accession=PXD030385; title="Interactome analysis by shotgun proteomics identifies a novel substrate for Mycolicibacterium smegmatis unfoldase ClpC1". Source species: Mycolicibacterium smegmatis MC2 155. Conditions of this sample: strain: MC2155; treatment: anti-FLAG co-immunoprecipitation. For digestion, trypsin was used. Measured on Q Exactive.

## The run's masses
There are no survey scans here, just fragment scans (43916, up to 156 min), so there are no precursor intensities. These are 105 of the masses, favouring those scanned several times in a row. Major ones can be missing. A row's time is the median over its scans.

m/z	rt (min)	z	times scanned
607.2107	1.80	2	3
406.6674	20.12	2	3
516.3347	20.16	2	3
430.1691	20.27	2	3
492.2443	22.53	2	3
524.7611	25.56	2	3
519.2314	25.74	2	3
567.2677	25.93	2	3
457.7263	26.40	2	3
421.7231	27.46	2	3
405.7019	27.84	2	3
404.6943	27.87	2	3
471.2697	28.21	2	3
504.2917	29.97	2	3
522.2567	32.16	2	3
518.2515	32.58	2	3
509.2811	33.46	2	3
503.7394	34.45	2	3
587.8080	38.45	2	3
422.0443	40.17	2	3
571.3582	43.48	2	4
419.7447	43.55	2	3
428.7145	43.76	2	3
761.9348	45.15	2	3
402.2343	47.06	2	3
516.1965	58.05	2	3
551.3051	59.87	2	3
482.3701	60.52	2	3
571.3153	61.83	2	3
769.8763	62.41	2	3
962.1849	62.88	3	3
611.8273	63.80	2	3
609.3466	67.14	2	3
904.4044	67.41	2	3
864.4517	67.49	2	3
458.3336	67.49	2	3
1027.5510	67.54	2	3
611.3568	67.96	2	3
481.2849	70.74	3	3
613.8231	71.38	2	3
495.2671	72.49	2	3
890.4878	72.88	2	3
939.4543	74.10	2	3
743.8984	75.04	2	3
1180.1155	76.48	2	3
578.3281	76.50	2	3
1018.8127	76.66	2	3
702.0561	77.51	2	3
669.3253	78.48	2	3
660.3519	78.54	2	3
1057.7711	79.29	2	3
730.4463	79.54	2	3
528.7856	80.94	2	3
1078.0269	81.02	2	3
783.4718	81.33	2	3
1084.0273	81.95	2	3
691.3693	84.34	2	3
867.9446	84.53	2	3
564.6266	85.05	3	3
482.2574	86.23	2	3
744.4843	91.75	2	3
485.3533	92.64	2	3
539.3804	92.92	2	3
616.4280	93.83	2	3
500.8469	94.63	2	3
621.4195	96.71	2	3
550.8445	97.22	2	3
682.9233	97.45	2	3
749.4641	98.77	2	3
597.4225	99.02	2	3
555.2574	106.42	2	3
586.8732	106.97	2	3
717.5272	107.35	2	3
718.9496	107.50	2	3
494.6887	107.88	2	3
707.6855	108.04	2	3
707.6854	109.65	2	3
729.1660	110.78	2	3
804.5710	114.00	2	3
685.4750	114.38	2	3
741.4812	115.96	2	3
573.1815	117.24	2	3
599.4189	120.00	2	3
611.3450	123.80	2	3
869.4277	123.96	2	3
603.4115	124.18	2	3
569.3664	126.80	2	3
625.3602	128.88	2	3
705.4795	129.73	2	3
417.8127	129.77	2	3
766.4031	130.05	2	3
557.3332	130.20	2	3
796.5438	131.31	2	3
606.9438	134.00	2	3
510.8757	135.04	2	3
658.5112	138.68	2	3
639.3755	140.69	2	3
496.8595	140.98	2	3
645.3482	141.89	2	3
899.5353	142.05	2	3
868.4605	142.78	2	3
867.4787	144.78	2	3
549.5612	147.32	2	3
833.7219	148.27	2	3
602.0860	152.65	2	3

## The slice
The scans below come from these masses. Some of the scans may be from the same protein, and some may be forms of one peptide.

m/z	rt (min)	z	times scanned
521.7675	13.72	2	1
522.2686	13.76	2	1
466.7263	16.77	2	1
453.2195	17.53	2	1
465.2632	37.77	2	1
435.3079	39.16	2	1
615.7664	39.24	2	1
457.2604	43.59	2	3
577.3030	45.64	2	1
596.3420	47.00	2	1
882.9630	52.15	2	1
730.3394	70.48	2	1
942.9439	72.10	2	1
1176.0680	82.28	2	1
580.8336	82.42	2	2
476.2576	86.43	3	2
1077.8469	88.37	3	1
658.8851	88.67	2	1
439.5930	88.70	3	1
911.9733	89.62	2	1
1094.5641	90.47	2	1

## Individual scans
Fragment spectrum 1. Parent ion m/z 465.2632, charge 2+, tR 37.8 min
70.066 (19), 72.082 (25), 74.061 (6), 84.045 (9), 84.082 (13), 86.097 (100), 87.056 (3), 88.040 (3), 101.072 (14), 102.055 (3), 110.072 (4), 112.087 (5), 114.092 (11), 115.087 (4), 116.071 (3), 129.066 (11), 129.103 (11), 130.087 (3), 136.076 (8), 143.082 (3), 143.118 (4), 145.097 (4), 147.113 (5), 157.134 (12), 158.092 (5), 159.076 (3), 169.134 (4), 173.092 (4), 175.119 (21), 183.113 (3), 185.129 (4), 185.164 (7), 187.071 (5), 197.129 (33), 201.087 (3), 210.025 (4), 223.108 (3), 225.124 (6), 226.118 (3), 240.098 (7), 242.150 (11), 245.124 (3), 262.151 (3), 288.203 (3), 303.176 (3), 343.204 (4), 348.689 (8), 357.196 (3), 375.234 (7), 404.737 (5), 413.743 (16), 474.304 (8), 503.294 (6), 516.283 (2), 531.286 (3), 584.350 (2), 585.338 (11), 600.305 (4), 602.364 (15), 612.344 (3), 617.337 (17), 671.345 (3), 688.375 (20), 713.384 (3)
Interpretation: GALANSQLR
Certainty: confident
Source protein: Iron-sulfur cluster binding protein (MSMEI_0578, I7G3K6)
Peak assignments:
immonium Q-NH3	84.045
immonium L/I	86.097
immonium N	87.056
a2	101.072
immonium R-NH3	112.087
b2	129.066
y1-NH3	158.092
y1	175.119
b3	242.150
y2	288.203
y4	503.294
y5-NH3	600.305
y5	617.337
y6-NH3	671.345
y6	688.375

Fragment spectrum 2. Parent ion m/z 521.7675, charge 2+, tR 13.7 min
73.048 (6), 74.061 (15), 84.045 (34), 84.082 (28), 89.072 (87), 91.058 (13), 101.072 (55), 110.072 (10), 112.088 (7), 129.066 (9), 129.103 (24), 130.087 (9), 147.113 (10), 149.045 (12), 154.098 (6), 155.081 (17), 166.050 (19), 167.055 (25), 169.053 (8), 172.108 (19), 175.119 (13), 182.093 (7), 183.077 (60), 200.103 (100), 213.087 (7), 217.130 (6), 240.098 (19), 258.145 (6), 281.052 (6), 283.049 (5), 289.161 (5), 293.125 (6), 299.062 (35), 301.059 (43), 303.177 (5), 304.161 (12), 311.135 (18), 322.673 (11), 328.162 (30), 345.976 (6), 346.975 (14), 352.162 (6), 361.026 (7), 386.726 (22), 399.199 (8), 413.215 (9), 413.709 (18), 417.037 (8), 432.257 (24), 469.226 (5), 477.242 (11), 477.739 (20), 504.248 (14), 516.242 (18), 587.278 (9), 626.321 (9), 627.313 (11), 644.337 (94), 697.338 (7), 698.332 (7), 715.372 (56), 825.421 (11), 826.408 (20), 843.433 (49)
Interpretation: AQQAPDREK
Certainty: confident
Source protein: Protein RecA (recA, Q59560)
Peak assignments:
immonium E-H2O	84.045
immonium K-NH3	84.082
immonium Q	101.072
immonium R-NH3	112.088
y1-H2O	129.103
y1-NH3	130.087
y1	147.113
a2	172.108
b2-H2O	182.093
b2-NH3	183.077
b2	200.103
int(PD)	213.087
y2-H2O	258.145
b3-NH3	311.135
y5²⁺	322.673
b3	328.162
b4	399.199
y7-H2O²⁺	413.215
y7-NH3²⁺	413.709
y3	432.257
y8-H2O²⁺	477.242
y8-NH3²⁺	477.739
y5-H2O	626.321
y5-NH3	627.313
y5	644.337
y6	715.372
y7-H2O	825.421
y7-NH3	826.408
y7	843.433

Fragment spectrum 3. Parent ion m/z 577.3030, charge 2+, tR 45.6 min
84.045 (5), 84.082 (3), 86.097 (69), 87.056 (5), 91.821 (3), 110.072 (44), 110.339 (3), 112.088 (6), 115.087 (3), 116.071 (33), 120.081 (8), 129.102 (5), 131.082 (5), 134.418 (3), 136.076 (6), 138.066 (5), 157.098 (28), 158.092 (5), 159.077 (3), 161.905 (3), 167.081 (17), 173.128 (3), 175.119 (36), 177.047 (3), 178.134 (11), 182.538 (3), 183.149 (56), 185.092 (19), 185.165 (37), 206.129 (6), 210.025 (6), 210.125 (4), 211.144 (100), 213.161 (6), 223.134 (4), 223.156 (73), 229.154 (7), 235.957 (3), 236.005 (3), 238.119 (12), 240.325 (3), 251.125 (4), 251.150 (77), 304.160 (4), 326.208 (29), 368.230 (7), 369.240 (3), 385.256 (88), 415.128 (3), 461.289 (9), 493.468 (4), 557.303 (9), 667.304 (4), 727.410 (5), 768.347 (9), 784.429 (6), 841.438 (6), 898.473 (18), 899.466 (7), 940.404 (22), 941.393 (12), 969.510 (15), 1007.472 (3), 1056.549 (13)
Interpretation: PSAGGGGLGDPLR
Certainty: confident
Source protein: N-methylhydantoinase (MSMEI_3878, I7GB01)
Peak assignments:
immonium L/I	86.097
immonium R-NH3	112.088
a2	157.098
y1-NH3	158.092
b2-H2O	167.081
y1	175.119
b2	185.092
b3-H2O	238.119
y3-NH3	368.230
y3	385.256
y5	557.303
y7	727.410
y8	784.429
y10	898.473
y11	969.510
y12	1056.549

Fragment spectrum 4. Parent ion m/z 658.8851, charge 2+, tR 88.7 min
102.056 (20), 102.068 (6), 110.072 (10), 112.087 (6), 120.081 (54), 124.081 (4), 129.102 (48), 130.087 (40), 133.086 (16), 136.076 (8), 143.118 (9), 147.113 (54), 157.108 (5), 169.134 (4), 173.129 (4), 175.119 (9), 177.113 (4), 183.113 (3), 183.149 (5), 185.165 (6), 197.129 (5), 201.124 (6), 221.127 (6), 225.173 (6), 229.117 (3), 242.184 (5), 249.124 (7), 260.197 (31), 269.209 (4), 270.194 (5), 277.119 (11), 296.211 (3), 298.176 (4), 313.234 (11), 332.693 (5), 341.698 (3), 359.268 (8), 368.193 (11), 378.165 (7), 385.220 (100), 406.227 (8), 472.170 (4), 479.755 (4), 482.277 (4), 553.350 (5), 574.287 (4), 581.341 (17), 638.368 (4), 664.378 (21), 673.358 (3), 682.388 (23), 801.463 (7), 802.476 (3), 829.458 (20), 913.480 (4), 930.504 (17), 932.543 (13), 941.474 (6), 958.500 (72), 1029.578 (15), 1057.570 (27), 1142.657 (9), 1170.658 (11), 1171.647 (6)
Interpretation: RLDPVTFEVLK
Certainty: confident
Source protein: N-methylhydantoinase (MSMEI_3878, I7GB01)
Peak assignments:
immonium E	102.056
immonium R-NH3	112.087
immonium F	120.081
y1-H2O	129.102
y1-NH3	130.087
y1	147.113
int(PV-CO)	169.134
int(VT-CO)	173.129
int(VT-H2O)	183.113
int(PV)	197.129
int(VT)	201.124
int(TF-CO)	221.127
int(LD)	229.117
int(TF)	249.124
y2	260.197
b2	270.194
int(FE)	277.119
int(PVT)	298.176
b6-H2O²⁺	332.693
b6²⁺	341.698
y3	359.268
b3-NH3	368.193
int(TFE)	378.165
b3	385.220
b7-H2O²⁺	406.227
b8²⁺	479.755
b4	482.277
a5	553.350
int(PVTFE)	574.287
b5	581.341
b6-H2O	664.378
int(PVTFEV)	673.358
b6	682.388
a7	801.463
b7	829.458
a8	930.504
y8	932.543
b8-NH3	941.474
b8	958.500
a9	1029.578
b9	1057.570
y10-H2O	1142.657
b10	1170.658

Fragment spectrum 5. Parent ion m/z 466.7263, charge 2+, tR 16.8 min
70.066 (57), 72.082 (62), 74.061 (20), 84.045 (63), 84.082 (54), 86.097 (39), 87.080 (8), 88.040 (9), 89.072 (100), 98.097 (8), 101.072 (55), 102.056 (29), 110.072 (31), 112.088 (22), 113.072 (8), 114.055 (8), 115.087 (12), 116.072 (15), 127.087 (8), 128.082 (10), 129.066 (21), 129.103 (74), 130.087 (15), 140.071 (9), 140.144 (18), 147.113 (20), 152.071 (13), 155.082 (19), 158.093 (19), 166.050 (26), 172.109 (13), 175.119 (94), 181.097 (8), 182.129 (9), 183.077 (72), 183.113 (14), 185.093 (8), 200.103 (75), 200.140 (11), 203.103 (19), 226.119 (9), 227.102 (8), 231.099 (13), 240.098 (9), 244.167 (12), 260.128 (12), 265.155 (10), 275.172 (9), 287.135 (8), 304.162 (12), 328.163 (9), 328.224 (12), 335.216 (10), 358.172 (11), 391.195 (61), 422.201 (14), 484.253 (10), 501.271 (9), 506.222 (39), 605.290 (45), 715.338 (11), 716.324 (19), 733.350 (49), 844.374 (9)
Interpretation: AQQVDSER
Certainty: confident
Source protein: Iron-sulfur cluster binding protein (MSMEI_0578, I7G3K6)
Peak assignments:
immonium V	72.082
immonium E-H2O	84.045
immonium D	88.040
immonium Q	101.072
immonium E	102.056
immonium R-NH3	112.088
y1-NH3	158.093
a2	172.109
y1	175.119
b2-NH3	183.077
b2	200.103
y2-NH3	287.135
y2	304.162
b3	328.163
y6-H2O²⁺	358.172
y3	391.195
y7-H2O²⁺	422.201
y4	506.222
y5	605.290
y6-H2O	715.338
y6-NH3	716.324
y6	733.350
y7-NH3	844.374

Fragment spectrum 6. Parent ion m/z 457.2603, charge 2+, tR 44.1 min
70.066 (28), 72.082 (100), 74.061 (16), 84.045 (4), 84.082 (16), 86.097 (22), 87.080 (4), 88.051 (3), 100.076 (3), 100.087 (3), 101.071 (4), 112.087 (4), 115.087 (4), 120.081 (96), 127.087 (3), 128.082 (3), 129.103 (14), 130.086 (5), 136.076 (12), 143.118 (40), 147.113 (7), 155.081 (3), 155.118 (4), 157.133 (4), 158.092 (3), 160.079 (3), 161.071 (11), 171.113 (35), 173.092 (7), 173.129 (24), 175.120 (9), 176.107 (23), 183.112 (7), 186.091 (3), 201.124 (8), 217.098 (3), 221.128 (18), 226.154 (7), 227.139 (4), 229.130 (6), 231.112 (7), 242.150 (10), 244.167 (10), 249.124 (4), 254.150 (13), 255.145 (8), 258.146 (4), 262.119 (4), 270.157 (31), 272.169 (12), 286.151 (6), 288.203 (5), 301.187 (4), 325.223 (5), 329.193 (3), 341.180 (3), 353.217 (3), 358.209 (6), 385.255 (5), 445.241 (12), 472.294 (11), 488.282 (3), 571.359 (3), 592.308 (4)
Interpretation: VADGSVLPR
Certainty: confident
Source protein: Choline dehydrogenase (MSMEG_3431, A0QXU7)
Peak assignments:
immonium P	70.066
immonium V	72.082
immonium L/I	86.097
immonium R-NH3	112.087
a2	143.118
y1-NH3	158.092
b2	171.113
y1	175.120
y2-NH3	255.145
a3	258.146
y2	272.169
y3	385.255
y5	571.359

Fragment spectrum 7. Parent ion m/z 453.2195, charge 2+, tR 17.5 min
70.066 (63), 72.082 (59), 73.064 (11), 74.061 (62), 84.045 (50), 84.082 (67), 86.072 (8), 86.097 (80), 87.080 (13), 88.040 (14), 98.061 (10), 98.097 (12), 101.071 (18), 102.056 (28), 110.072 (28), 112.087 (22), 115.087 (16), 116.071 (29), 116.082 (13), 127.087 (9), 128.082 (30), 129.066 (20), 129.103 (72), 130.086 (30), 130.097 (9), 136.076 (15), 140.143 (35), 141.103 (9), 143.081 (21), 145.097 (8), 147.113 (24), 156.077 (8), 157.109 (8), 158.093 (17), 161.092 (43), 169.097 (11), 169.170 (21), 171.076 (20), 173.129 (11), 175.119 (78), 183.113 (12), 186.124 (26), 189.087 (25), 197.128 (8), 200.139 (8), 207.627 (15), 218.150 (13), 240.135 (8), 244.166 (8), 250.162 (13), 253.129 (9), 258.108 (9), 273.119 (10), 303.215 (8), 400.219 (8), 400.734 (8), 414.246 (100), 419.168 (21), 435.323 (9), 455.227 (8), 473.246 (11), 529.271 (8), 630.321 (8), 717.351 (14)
Interpretation: TSSTDPAAR
Certainty: confident
Source protein: Saccharopine dehydrogenase (MSMEG_4632, A0R157)
Peak assignments:
immonium P	70.066
a1	74.061
immonium D	88.040
immonium R-NH3	112.087
y1-H2O	157.109
y1-NH3	158.093
a2	161.092
b2-H2O	171.076
y1	175.119
b2	189.087
y4²⁺	207.627
int(PAA)	240.135
b3-H2O	258.108
y4	414.246
y5	529.271
y6	630.321
y7	717.351

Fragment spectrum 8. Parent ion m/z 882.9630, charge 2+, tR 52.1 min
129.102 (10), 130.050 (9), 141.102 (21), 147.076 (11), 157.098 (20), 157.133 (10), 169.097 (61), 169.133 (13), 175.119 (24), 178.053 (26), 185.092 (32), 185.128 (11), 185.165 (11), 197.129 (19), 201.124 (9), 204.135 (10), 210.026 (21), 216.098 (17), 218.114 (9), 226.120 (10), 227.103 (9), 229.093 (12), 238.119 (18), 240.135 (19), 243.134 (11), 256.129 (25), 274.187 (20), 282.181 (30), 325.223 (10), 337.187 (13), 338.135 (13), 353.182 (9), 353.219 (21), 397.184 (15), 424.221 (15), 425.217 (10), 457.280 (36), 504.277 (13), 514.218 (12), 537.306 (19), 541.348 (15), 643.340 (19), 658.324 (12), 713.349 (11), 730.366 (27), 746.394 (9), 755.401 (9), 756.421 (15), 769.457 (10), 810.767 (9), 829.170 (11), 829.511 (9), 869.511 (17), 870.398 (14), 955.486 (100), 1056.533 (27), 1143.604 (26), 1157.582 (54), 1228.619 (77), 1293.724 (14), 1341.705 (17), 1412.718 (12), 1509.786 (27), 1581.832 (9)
Interpretation: SPAPAIATTPQPETEVR
Certainty: confident
Source protein: Cytosine/purine/uracil/thiamine/allantoin permease family protein (MSMEG_1683, A0QT21)
Peak assignments:
int(PA-CO)	141.102
a2	157.098
int(AI-CO)	157.133
int(PA)	169.097
y1	175.119
b2	185.092
int(AI)	185.128
int(PQ)	226.120
int(PE)	227.103
b3-H2O	238.119
int(APA)	240.135
b3	256.129
y2	274.187
int(PAI)	282.181
int(PAPA)	337.187
b4	353.182
int(APAI)	353.219
b5	424.221
y4	504.277
b6	537.306
y6-NH3	713.349
y6	730.366
y14-H2O²⁺	746.394
y14²⁺	755.401
y8	955.486
y9	1056.533
y10	1157.582
y11	1228.619
y12	1341.705
y14	1509.786

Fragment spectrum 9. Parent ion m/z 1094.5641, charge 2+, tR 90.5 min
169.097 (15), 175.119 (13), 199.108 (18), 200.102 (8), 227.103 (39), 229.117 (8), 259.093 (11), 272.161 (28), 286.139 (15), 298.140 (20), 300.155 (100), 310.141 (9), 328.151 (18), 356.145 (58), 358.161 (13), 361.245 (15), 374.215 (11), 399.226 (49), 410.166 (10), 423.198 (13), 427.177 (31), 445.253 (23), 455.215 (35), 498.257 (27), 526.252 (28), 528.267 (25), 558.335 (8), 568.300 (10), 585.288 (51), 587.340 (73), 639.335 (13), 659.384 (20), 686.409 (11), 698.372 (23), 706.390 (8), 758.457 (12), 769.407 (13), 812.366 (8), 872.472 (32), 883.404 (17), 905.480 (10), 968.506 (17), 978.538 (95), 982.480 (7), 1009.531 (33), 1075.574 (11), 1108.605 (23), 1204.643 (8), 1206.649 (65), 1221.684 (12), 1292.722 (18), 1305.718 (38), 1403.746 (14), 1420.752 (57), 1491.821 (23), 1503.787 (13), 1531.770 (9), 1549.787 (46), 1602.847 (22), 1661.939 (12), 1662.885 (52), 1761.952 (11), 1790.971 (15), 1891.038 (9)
Interpretation: APEEVLEDVIDGYVTIAGAAR
Certainty: confident
Source protein: N-methylhydantoinase (MSMEI_3878, I7GB01)
Peak assignments:
b2	169.097
y1	175.119
int(PE-CO)	199.108
int(AGA)	200.102
int(PE)	227.103
int(EV)	229.117
int(EE)	259.093
int(IDG)	286.139
b3	298.140
int(PEE)	356.145
int(EEV)	358.161
y4	374.215
y5	445.253
int(PEEV)	455.215
a5	498.257
b5	526.252
y6	558.335
int(PEEVL)	568.300
b6	639.335
y7	659.384
y8	758.457
y17-H2O²⁺	872.472
b8	883.404
y10	978.538
b9	982.480
y12	1206.649
y13	1305.718
y14	1420.752
y15-H2O	1531.770
y15	1549.787
y16	1662.885
y17	1761.952

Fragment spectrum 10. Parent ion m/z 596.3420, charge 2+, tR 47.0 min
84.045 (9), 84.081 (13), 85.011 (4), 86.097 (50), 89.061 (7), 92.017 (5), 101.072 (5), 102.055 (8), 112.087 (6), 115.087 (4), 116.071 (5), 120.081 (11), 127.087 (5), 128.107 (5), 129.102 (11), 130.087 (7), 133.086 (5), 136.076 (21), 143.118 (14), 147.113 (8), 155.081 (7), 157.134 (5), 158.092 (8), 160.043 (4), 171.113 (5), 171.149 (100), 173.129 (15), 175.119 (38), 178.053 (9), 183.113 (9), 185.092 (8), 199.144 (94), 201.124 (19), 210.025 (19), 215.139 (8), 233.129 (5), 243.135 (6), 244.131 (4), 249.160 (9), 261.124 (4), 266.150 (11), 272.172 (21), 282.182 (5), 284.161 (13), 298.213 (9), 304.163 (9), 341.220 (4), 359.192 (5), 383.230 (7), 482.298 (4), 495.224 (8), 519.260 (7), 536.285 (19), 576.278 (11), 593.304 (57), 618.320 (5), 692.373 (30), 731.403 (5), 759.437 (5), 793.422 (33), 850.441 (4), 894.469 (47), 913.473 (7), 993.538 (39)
Interpretation: VVVTTVGPYTR
Certainty: confident
Source protein: Saccharopine dehydrogenase (MSMEG_4632, A0R157)
Peak assignments:
immonium R-NH3	112.087
int(GP-CO)	127.087
immonium Y	136.076
int(GP)	155.081
y1-NH3	158.092
a2	171.149
int(VT-CO)	173.129
y1	175.119
int(VT-H2O)	183.113
b2	199.144
int(VT)	201.124
int(PY-CO)	233.129
int(PY)	261.124
b3	298.213
int(TTVG)	359.192
b5-H2O	482.298
y4-NH3	519.260
y4	536.285
y5-NH3	576.278
y5	593.304
y6	692.373
y7	793.422
y8	894.469
y9	993.538

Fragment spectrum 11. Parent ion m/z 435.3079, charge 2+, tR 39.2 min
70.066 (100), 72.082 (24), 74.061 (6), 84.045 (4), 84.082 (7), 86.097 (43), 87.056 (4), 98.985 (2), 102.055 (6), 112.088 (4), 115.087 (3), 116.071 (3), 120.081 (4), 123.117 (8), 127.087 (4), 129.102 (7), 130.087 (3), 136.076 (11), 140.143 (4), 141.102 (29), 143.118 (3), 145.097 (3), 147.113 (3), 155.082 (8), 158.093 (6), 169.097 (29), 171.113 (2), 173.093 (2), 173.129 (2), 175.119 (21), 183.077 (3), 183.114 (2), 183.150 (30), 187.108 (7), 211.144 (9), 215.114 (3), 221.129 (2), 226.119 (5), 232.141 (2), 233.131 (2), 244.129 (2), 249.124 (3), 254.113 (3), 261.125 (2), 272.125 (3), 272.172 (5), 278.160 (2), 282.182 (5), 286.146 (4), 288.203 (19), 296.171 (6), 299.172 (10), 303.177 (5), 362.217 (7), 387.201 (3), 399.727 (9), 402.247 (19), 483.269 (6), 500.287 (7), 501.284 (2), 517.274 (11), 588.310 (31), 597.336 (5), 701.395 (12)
Interpretation: unassigned
Part of the spectrum fits: APIADVAGR (2+, m/z 435.25): b2 169.097, y1 175.119, y2 232.141, b3 282.182, y3 303.177, y4 402.247, y5 517.274, y6 588.310, y7 701.395

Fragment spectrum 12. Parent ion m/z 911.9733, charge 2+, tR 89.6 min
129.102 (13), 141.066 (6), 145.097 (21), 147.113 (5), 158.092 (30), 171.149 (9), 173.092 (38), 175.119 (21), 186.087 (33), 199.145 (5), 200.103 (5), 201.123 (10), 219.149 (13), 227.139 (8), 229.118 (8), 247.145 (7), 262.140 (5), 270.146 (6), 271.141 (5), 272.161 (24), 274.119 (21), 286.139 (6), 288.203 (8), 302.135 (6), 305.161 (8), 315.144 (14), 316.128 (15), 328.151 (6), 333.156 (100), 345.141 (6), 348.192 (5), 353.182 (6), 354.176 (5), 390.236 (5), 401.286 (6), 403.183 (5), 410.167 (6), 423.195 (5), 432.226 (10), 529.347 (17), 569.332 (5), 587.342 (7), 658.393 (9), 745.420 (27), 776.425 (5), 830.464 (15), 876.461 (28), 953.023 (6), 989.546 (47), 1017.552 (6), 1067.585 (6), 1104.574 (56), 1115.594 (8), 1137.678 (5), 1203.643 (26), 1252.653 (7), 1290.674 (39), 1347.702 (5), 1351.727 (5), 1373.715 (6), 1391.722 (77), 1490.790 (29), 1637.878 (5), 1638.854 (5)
Interpretation: NAFVTSVDLMSEQILR
Certainty: confident
Source protein: N-methylhydantoinase (MSMEI_3878, I7GB01)
Peak assignments:
a2	158.092
y1	175.119
b2	186.087
int(VT)	201.123
int(FV-CO)	219.149
int(DL)	229.118
int(FV)	247.145
y2	288.203
int(SVD)	302.135
a3	305.161
b3-H2O	315.144
b3-NH3	316.128
b3	333.156
int(SEQ)	345.141
int(FVT)	348.192
y3	401.286
int(TSVD)	403.183
b4	432.226
y4	529.347
y5	658.393
y6	745.420
y7	876.461
y8	989.546
y9	1104.574
y10	1203.643
y11	1290.674
y12-H2O	1373.715
y12	1391.722
y13	1490.790

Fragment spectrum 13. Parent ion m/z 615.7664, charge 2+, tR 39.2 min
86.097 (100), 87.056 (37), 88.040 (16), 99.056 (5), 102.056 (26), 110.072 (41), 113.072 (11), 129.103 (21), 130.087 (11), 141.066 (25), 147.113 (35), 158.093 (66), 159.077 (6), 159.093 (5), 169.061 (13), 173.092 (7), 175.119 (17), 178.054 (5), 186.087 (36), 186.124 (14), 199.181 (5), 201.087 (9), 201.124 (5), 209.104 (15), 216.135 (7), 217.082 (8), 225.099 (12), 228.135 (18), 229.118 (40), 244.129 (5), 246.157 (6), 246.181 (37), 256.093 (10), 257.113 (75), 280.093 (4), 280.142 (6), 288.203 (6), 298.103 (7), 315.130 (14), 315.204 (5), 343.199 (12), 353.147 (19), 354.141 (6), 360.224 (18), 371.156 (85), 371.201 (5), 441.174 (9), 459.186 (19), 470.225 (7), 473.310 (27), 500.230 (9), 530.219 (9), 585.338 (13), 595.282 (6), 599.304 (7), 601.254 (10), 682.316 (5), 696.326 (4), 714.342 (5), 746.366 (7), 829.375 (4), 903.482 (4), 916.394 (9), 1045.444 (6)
Interpretation: NAESDLAAHSES
Certainty: confident
Source protein: Cytosine/purine/uracil/thiamine/allantoin permease family protein (MSMEG_1683, A0QT21)
Peak assignments:
immonium L/I	86.097
a1	87.056
y1-H2O	88.040
immonium E	102.056
immonium H	110.072
a2	158.093
b2-NH3	169.061
b2	186.087
y2-H2O	217.082
int(AAH)	280.142
b3-NH3	298.103
b3	315.130
int(HSE)	354.141
y4-H2O	441.174
y4	459.186
y5	530.219
y6	601.254
y7-H2O	696.326
y7	714.342
y8	829.375
y9	916.394
y10	1045.444

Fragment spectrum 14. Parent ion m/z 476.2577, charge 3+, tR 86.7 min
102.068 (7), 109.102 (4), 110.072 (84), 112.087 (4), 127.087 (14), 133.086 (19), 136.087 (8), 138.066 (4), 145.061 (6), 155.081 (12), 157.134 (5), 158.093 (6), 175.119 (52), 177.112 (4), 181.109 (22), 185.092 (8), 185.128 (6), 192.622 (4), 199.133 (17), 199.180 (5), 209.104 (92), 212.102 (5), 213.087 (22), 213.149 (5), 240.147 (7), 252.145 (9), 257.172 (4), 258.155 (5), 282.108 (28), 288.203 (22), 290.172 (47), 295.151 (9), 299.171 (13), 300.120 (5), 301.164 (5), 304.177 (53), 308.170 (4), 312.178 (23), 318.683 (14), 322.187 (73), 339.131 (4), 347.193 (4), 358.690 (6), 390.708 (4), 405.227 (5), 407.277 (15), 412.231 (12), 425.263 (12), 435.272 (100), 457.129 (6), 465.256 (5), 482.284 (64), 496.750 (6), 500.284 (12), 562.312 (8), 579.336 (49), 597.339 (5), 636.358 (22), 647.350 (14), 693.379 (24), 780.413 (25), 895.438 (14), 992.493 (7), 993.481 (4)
Interpretation: HAIIPDSGGPGLHR
Certainty: confident
Source protein: N-methylhydantoinase (MSMEI_3878, I7GB01)
Peak assignments:
immonium H	110.072
immonium R-NH3	112.087
int(GP-CO)	127.087
int(SG)	145.061
int(GP)	155.081
int(AI-CO)	157.134
y1-NH3	158.093
y1	175.119
a2	181.109
int(PD-CO)	185.092
int(AI)	185.128
b2	209.104
int(GGP)	212.102
int(PD)	213.087
int(PDS-H2O)	282.108
y5²⁺	290.172
y2-NH3	295.151
int(PDS)	300.120
b3-H2O	304.177
int(GLH)	308.170
y2	312.178
y6²⁺	318.683
b3	322.187
y7²⁺	347.193
b7-H2O²⁺	358.690
y8²⁺	390.708
int(PGLH)	405.227
a4	407.277
y3	425.263
b4	435.272
y4-NH3	465.256
y4	482.284
y10²⁺	496.750
y5-NH3	562.312
y5	579.336
y6	636.358
b6	647.350
y7	693.379
y8	780.413
y9	895.438
y10	992.493

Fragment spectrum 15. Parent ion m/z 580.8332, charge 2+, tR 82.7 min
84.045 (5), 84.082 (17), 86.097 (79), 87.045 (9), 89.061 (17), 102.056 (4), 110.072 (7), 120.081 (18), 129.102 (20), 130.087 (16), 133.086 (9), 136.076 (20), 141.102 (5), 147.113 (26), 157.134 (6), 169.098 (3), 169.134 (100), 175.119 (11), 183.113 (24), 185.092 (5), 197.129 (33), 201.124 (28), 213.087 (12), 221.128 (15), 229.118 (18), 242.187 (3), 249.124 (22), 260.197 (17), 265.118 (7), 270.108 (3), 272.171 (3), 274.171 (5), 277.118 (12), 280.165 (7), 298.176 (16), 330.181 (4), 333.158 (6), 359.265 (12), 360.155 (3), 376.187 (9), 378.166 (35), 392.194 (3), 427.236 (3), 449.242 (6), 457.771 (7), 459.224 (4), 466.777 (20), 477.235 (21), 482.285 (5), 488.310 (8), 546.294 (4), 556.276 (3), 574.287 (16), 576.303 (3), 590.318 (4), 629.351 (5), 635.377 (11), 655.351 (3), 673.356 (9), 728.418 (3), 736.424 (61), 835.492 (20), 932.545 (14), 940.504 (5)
Compared with scan 4, the neutral mass is about 156.10 Da lighter. The peaks in common include scan 4's y1, y2, y3 and y8. Moved by the same mass: scan 4's b3 to 229.118 (b2 here), b7 to 673.356 (b6 here).
Interpretation: LDPVTFEVLK
Certainty: confident
Source protein: N-methylhydantoinase (MSMEI_3878, I7GB01)
Peak assignments:
immonium E-H2O	84.045
immonium K-NH3	84.082
immonium L/I	86.097
immonium E	102.056
immonium F	120.081
y1-H2O	129.102
y1-NH3	130.087
y1	147.113
int(PV-CO)	169.134
int(DP-CO)	185.092
int(PV)	197.129
a2	201.124
int(DP)	213.087
int(TF-CO)	221.128
b2	229.118
y2-H2O	242.187
int(TF)	249.124
y2	260.197
int(FE)	277.118
a3	298.176
y3	359.265
int(TFE-H2O)	360.155
int(FEV)	376.187
int(TFE)	378.166
y8-H2O²⁺	457.771
y8²⁺	466.777
int(VTFE)	477.235
y4	488.310
int(PVTFE)	574.287
y5	635.377
b6-H2O	655.351
b6	673.356
y6	736.424
y7	835.492
y8	932.545

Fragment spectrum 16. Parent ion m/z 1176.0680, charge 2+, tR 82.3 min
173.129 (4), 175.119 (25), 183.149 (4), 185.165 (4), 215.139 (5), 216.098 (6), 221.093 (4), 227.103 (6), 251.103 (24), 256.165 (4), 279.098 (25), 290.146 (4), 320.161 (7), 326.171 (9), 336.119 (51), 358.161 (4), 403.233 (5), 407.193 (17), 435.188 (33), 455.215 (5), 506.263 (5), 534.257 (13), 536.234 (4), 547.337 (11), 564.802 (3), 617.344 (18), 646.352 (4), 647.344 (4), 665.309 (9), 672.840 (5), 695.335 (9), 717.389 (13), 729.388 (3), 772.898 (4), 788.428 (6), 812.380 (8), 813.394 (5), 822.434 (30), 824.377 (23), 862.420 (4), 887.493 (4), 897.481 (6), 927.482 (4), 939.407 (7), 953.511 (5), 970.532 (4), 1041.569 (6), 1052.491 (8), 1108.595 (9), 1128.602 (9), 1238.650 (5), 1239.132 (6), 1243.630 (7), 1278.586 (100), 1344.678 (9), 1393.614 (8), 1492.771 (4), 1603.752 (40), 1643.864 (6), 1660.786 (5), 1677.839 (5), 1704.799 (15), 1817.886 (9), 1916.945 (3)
Interpretation: DYGVVITPIDPEIDEYEIDR
Certainty: confident
Source protein: N-methylhydantoinase (MSMEI_3878, I7GB01)
Peak assignments:
y1	175.119
int(IT)	215.139
int(YG)	221.093
int(PE)	227.103
a2	251.103
int(GVV)	256.165
b2	279.098
y2	290.146
int(YGV)	320.161
int(PID)	326.171
b3	336.119
int(EID)	358.161
y3	403.233
a4	407.193
b4	435.188
int(IDPE)	455.215
a5	506.263
b5	534.257
b6	647.344
y5	695.335
y6	824.377
y7	939.407
y8	1052.491
y10	1278.586
y11	1393.614
y13	1603.752
y14	1704.799
y15	1817.886
y16	1916.945

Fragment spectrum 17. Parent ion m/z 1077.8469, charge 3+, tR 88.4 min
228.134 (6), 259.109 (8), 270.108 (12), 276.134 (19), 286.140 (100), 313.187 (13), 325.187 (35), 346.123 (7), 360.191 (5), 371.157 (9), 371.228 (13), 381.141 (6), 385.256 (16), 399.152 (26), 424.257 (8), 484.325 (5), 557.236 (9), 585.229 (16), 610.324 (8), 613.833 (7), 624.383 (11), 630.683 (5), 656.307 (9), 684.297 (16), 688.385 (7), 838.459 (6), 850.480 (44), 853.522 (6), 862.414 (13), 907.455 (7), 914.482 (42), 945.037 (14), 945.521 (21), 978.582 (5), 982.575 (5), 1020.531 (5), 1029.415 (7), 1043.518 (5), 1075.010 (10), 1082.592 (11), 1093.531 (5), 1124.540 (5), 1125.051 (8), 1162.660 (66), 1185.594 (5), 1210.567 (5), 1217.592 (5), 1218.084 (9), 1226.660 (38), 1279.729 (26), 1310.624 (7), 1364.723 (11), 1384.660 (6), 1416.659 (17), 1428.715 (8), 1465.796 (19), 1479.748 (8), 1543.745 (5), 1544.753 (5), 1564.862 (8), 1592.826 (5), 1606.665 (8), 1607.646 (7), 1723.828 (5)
Interpretation: VADLPDGEWVTEDFLDSDPSKPEGM[+15.9949]VPIR via the M+1 peak
Certainty: fairly confident
Source protein: N-methylhydantoinase (MSMEI_3878, I7GB01)
Peak assignments:
int(PDG)	270.108
b3	286.140
int(PSK)	313.187
int(TED)	346.123
y3	385.256
int(PDGE)	399.152
y4	484.325
int(PDGEW)	585.229
y11²⁺	613.833
y6-CH4SO	624.383
int(PDGEWV)	684.297
y6	688.385
y8-CH4SO	850.480
y8	914.482
y9-CH4SO	978.582
y19²⁺	1075.010
y20²⁺	1124.540
y20²⁺+i	1125.051
y11-CH4SO	1162.660
y21-CH4SO²⁺	1185.594
y21²⁺	1217.592
y21²⁺+i	1218.084
y11	1226.660
y23²⁺	1310.624
y13-CH4SO	1364.723
y25-CH4SO²⁺	1384.660
y25²⁺	1416.659
y13	1428.715
y14-CH4SO	1479.748
y14	1543.745
y14+i	1544.753
y15-CH4SO	1592.826

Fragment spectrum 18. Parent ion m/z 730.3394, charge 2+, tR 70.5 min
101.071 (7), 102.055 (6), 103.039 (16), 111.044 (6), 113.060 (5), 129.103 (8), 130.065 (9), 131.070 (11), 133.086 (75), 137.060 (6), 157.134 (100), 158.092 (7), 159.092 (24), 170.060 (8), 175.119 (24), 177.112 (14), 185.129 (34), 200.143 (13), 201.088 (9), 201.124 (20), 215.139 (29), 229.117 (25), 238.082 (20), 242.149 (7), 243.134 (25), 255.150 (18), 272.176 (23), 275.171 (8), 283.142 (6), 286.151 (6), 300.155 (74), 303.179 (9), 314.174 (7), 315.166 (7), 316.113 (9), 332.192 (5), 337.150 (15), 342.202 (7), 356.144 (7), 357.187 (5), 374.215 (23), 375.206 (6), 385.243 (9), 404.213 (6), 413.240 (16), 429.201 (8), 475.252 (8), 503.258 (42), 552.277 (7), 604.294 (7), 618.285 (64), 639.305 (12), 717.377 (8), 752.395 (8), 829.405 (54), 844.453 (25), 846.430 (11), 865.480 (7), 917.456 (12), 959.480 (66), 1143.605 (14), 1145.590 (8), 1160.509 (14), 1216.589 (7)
Interpretation: WLDTDPEEVAER
Certainty: fairly confident
Source protein: N-methylhydantoinase (MSMEI_3878, I7GB01)
Peak assignments:
immonium E	102.055
y1-NH3	158.092
immonium W	159.092
y1	175.119
a2	272.176
y2-H2O	286.151
y3-H2O	357.187
y7	829.405
y10	1160.509
Probable co-eluting peptide: LEADLAELEAEGAK (2+, m/z 729.87): b2 243.134, y3 275.171, b3 314.174, y4 404.213, b4 429.201, y5 475.252, y6 604.294, y7 717.377, y9 917.456

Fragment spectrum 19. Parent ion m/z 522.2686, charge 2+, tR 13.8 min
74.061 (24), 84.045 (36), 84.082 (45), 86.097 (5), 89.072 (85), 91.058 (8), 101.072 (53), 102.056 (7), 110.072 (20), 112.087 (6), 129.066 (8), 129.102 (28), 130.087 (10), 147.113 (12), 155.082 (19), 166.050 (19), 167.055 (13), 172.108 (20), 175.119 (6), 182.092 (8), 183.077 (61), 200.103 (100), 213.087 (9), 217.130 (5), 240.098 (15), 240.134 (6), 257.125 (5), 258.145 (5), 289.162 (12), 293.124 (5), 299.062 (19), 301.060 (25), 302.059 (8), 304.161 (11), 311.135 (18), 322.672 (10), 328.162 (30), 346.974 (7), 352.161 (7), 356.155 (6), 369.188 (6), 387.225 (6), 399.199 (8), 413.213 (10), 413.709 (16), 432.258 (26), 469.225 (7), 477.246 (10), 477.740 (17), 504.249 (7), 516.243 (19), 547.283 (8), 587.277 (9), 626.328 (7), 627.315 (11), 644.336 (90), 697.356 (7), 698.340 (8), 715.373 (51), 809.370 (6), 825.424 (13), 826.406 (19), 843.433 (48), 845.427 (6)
Interpretation: AQQAPDREK via the M+1 peak
Certainty: confident
Source protein: Protein RecA (recA, Q59560)
Peak assignments:
immonium E-H2O	84.045
immonium K-NH3	84.082
immonium Q	101.072
immonium E	102.056
immonium R-NH3	112.087
y1-H2O	129.102
y1-NH3	130.087
y1	147.113
a2	172.108
b2-H2O	182.092
b2-NH3	183.077
b2	200.103
int(PD)	213.087
int(QQ)	257.125
y2-H2O	258.145
b3-NH3	311.135
y5²⁺	322.672
b3	328.162
int(PDR)	369.188
b4	399.199
y7-H2O²⁺	413.213
y7-NH3²⁺	413.709
y3	432.258
y8-H2O²⁺	477.246
y8-NH3²⁺	477.740
y4	547.283
y5-H2O	626.328
y5-NH3	627.315
y5	644.336
y6-NH3	698.340
y6	715.373
y7-H2O	825.424
y7-NH3	826.406
y7	843.433

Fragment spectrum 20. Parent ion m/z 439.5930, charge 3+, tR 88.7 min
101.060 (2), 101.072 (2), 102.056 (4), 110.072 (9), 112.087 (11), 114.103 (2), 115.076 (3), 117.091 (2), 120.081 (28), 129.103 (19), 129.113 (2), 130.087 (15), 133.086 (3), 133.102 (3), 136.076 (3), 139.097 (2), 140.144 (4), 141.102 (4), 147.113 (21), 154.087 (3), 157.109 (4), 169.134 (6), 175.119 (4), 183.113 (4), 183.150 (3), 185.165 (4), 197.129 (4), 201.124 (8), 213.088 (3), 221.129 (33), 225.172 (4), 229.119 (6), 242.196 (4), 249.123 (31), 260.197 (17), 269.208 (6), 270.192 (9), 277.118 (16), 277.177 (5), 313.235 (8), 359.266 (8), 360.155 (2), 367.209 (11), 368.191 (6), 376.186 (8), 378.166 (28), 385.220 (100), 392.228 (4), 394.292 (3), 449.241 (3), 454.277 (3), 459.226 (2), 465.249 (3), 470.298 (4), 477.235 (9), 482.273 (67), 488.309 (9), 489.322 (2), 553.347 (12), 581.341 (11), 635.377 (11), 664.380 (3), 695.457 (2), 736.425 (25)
Same neutral mass as scan 4, at another charge and at about the same time. Recurring here: scan 4's b2, b3, b4, b5, y1, y2 and y3.
Interpretation: RLDPVTFEVLK
Certainty: confident
Source protein: N-methylhydantoinase (MSMEI_3878, I7GB01)
Peak assignments:
immonium E	102.056
immonium R-NH3	112.087
immonium F	120.081
y1-H2O	129.103
a1	129.113
y1-NH3	130.087
y1	147.113
int(PV-CO)	169.134
int(VT-H2O)	183.113
int(PV)	197.129
int(VT)	201.124
int(DP)	213.088
int(TF-CO)	221.129
int(LD)	229.119
a2	242.196
int(TF)	249.123
y2	260.197
b2	270.192
int(FE)	277.118
y3	359.266
int(TFE-H2O)	360.155
b3-H2O	367.209
b3-NH3	368.191
int(FEV)	376.186
int(TFE)	378.166
b3	385.220
a4	454.277
b4-NH3	465.249
y4-H2O	470.298
int(VTFE)	477.235
b4	482.273
y4	488.309
a5	553.347
b5	581.341
y5	635.377
b6-H2O	664.380
y6	736.425

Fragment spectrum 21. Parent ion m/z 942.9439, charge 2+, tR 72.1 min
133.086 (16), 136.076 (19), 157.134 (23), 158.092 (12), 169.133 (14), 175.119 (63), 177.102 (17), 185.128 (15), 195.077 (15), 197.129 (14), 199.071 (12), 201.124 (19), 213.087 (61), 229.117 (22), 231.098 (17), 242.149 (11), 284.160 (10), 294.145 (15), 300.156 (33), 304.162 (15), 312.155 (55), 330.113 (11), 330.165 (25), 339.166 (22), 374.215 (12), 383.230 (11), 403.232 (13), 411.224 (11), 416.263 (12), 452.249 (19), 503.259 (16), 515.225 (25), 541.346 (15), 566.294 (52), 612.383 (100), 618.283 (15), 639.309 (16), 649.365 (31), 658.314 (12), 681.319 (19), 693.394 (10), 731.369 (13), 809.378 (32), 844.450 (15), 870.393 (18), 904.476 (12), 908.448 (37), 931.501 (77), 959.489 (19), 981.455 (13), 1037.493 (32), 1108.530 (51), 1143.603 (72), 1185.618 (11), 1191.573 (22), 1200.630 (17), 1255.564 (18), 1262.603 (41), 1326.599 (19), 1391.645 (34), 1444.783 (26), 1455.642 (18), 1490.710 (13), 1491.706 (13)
Interpretation: ETVVEAM[+15.9949]AEVQDYVER via the M+1 peak
Certainty: confident
Source protein: N-methylhydantoinase (MSMEI_3878, I7GB01)
Peak assignments:
immonium Y	136.076
y1-NH3	158.092
y1	175.119
b2-H2O	213.087
b2	231.098
int(VEA)	300.156
y2	304.162
b3-H2O	312.155
b3	330.165
y3	403.232
b4-H2O	411.224
y4	566.294
y5	681.319
y6	809.378
y7	908.448
y8	1037.493
y9	1108.530
y10-CH4SO	1191.573
y10	1255.564
y11-CH4SO	1262.603
y11	1326.599
y12-CH4SO	1391.645
y12	1455.642
y13-CH4SO	1490.710
y13-CH4SO+i	1491.706

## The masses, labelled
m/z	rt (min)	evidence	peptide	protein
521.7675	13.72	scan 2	AQQAPDREK	recA
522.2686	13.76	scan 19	AQQAPDREK via the M+1 peak	recA
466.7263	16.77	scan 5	AQQVDSER	Iron-sulfur cluster binding protein (I7G3K6)
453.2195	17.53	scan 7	TSSTDPAAR	Saccharopine dehydrogenase (A0R157)
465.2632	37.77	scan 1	GALANSQLR	Iron-sulfur cluster binding protein (I7G3K6)
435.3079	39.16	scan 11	not assigned	-
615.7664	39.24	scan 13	NAESDLAAHSES	Cytosine/purine/uracil/thiamine/allantoin permease family protein (A0QT21)
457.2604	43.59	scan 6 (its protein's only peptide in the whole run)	VADGSVLPR	Choline dehydrogenase (A0QXU7) (rests on one peptide)
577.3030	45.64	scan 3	PSAGGGGLGDPLR	N-methylhydantoinase (I7GB01)
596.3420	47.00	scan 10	VVVTTVGPYTR	Saccharopine dehydrogenase (A0R157)
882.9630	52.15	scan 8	SPAPAIATTPQPETEVR	Cytosine/purine/uracil/thiamine/allantoin permease family protein (A0QT21)
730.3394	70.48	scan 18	WLDTDPEEVAER	N-methylhydantoinase (I7GB01)
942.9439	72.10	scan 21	ETVVEAM[+15.9949]AEVQDYVER via the M+1 peak	N-methylhydantoinase (I7GB01)
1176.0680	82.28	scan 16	DYGVVITPIDPEIDEYEIDR	N-methylhydantoinase (I7GB01)
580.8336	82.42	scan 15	LDPVTFEVLK	N-methylhydantoinase (I7GB01)
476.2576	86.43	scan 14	HAIIPDSGGPGLHR	N-methylhydantoinase (I7GB01)
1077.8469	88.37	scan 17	VADLPDGEWVTEDFLDSDPSKPEGM[+15.9949]VPIR via the M+1 peak	N-methylhydantoinase (I7GB01)
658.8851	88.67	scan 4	RLDPVTFEVLK	N-methylhydantoinase (I7GB01)
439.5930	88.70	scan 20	RLDPVTFEVLK	N-methylhydantoinase (I7GB01)
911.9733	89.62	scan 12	NAFVTSVDLMSEQILR	N-methylhydantoinase (I7GB01)
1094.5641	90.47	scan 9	APEEVLEDVIDGYVTIAGAAR	N-methylhydantoinase (I7GB01)

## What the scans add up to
- Scans 1 and 5: 2 peptides of Iron-sulfur cluster binding protein (MSMEI_0578, I7G3K6). These scans cover residues 26-34 and 401-408 of its 489 residues.
- Scans 3, 4, 9, 12, 14, 15, 16, 17, 18, 20 and 21: 10 peptides of N-methylhydantoinase (MSMEI_3878, I7GB01). These scans cover residues 10-36, 214-229, 235-263, 440-453, 527-539, 541-581 and 598-609 of its 656 residues.
- Scans 7 and 10: 2 peptides of Saccharopine dehydrogenase (MSMEG_4632, A0R157). These scans cover residues 80-90 and 192-200 of its 416 residues.
- Scans 8 and 13: 2 peptides of Cytosine/purine/uracil/thiamine/allantoin permease family protein (MSMEG_1683, A0QT21). These scans cover residues 455-483 of its 483 residues.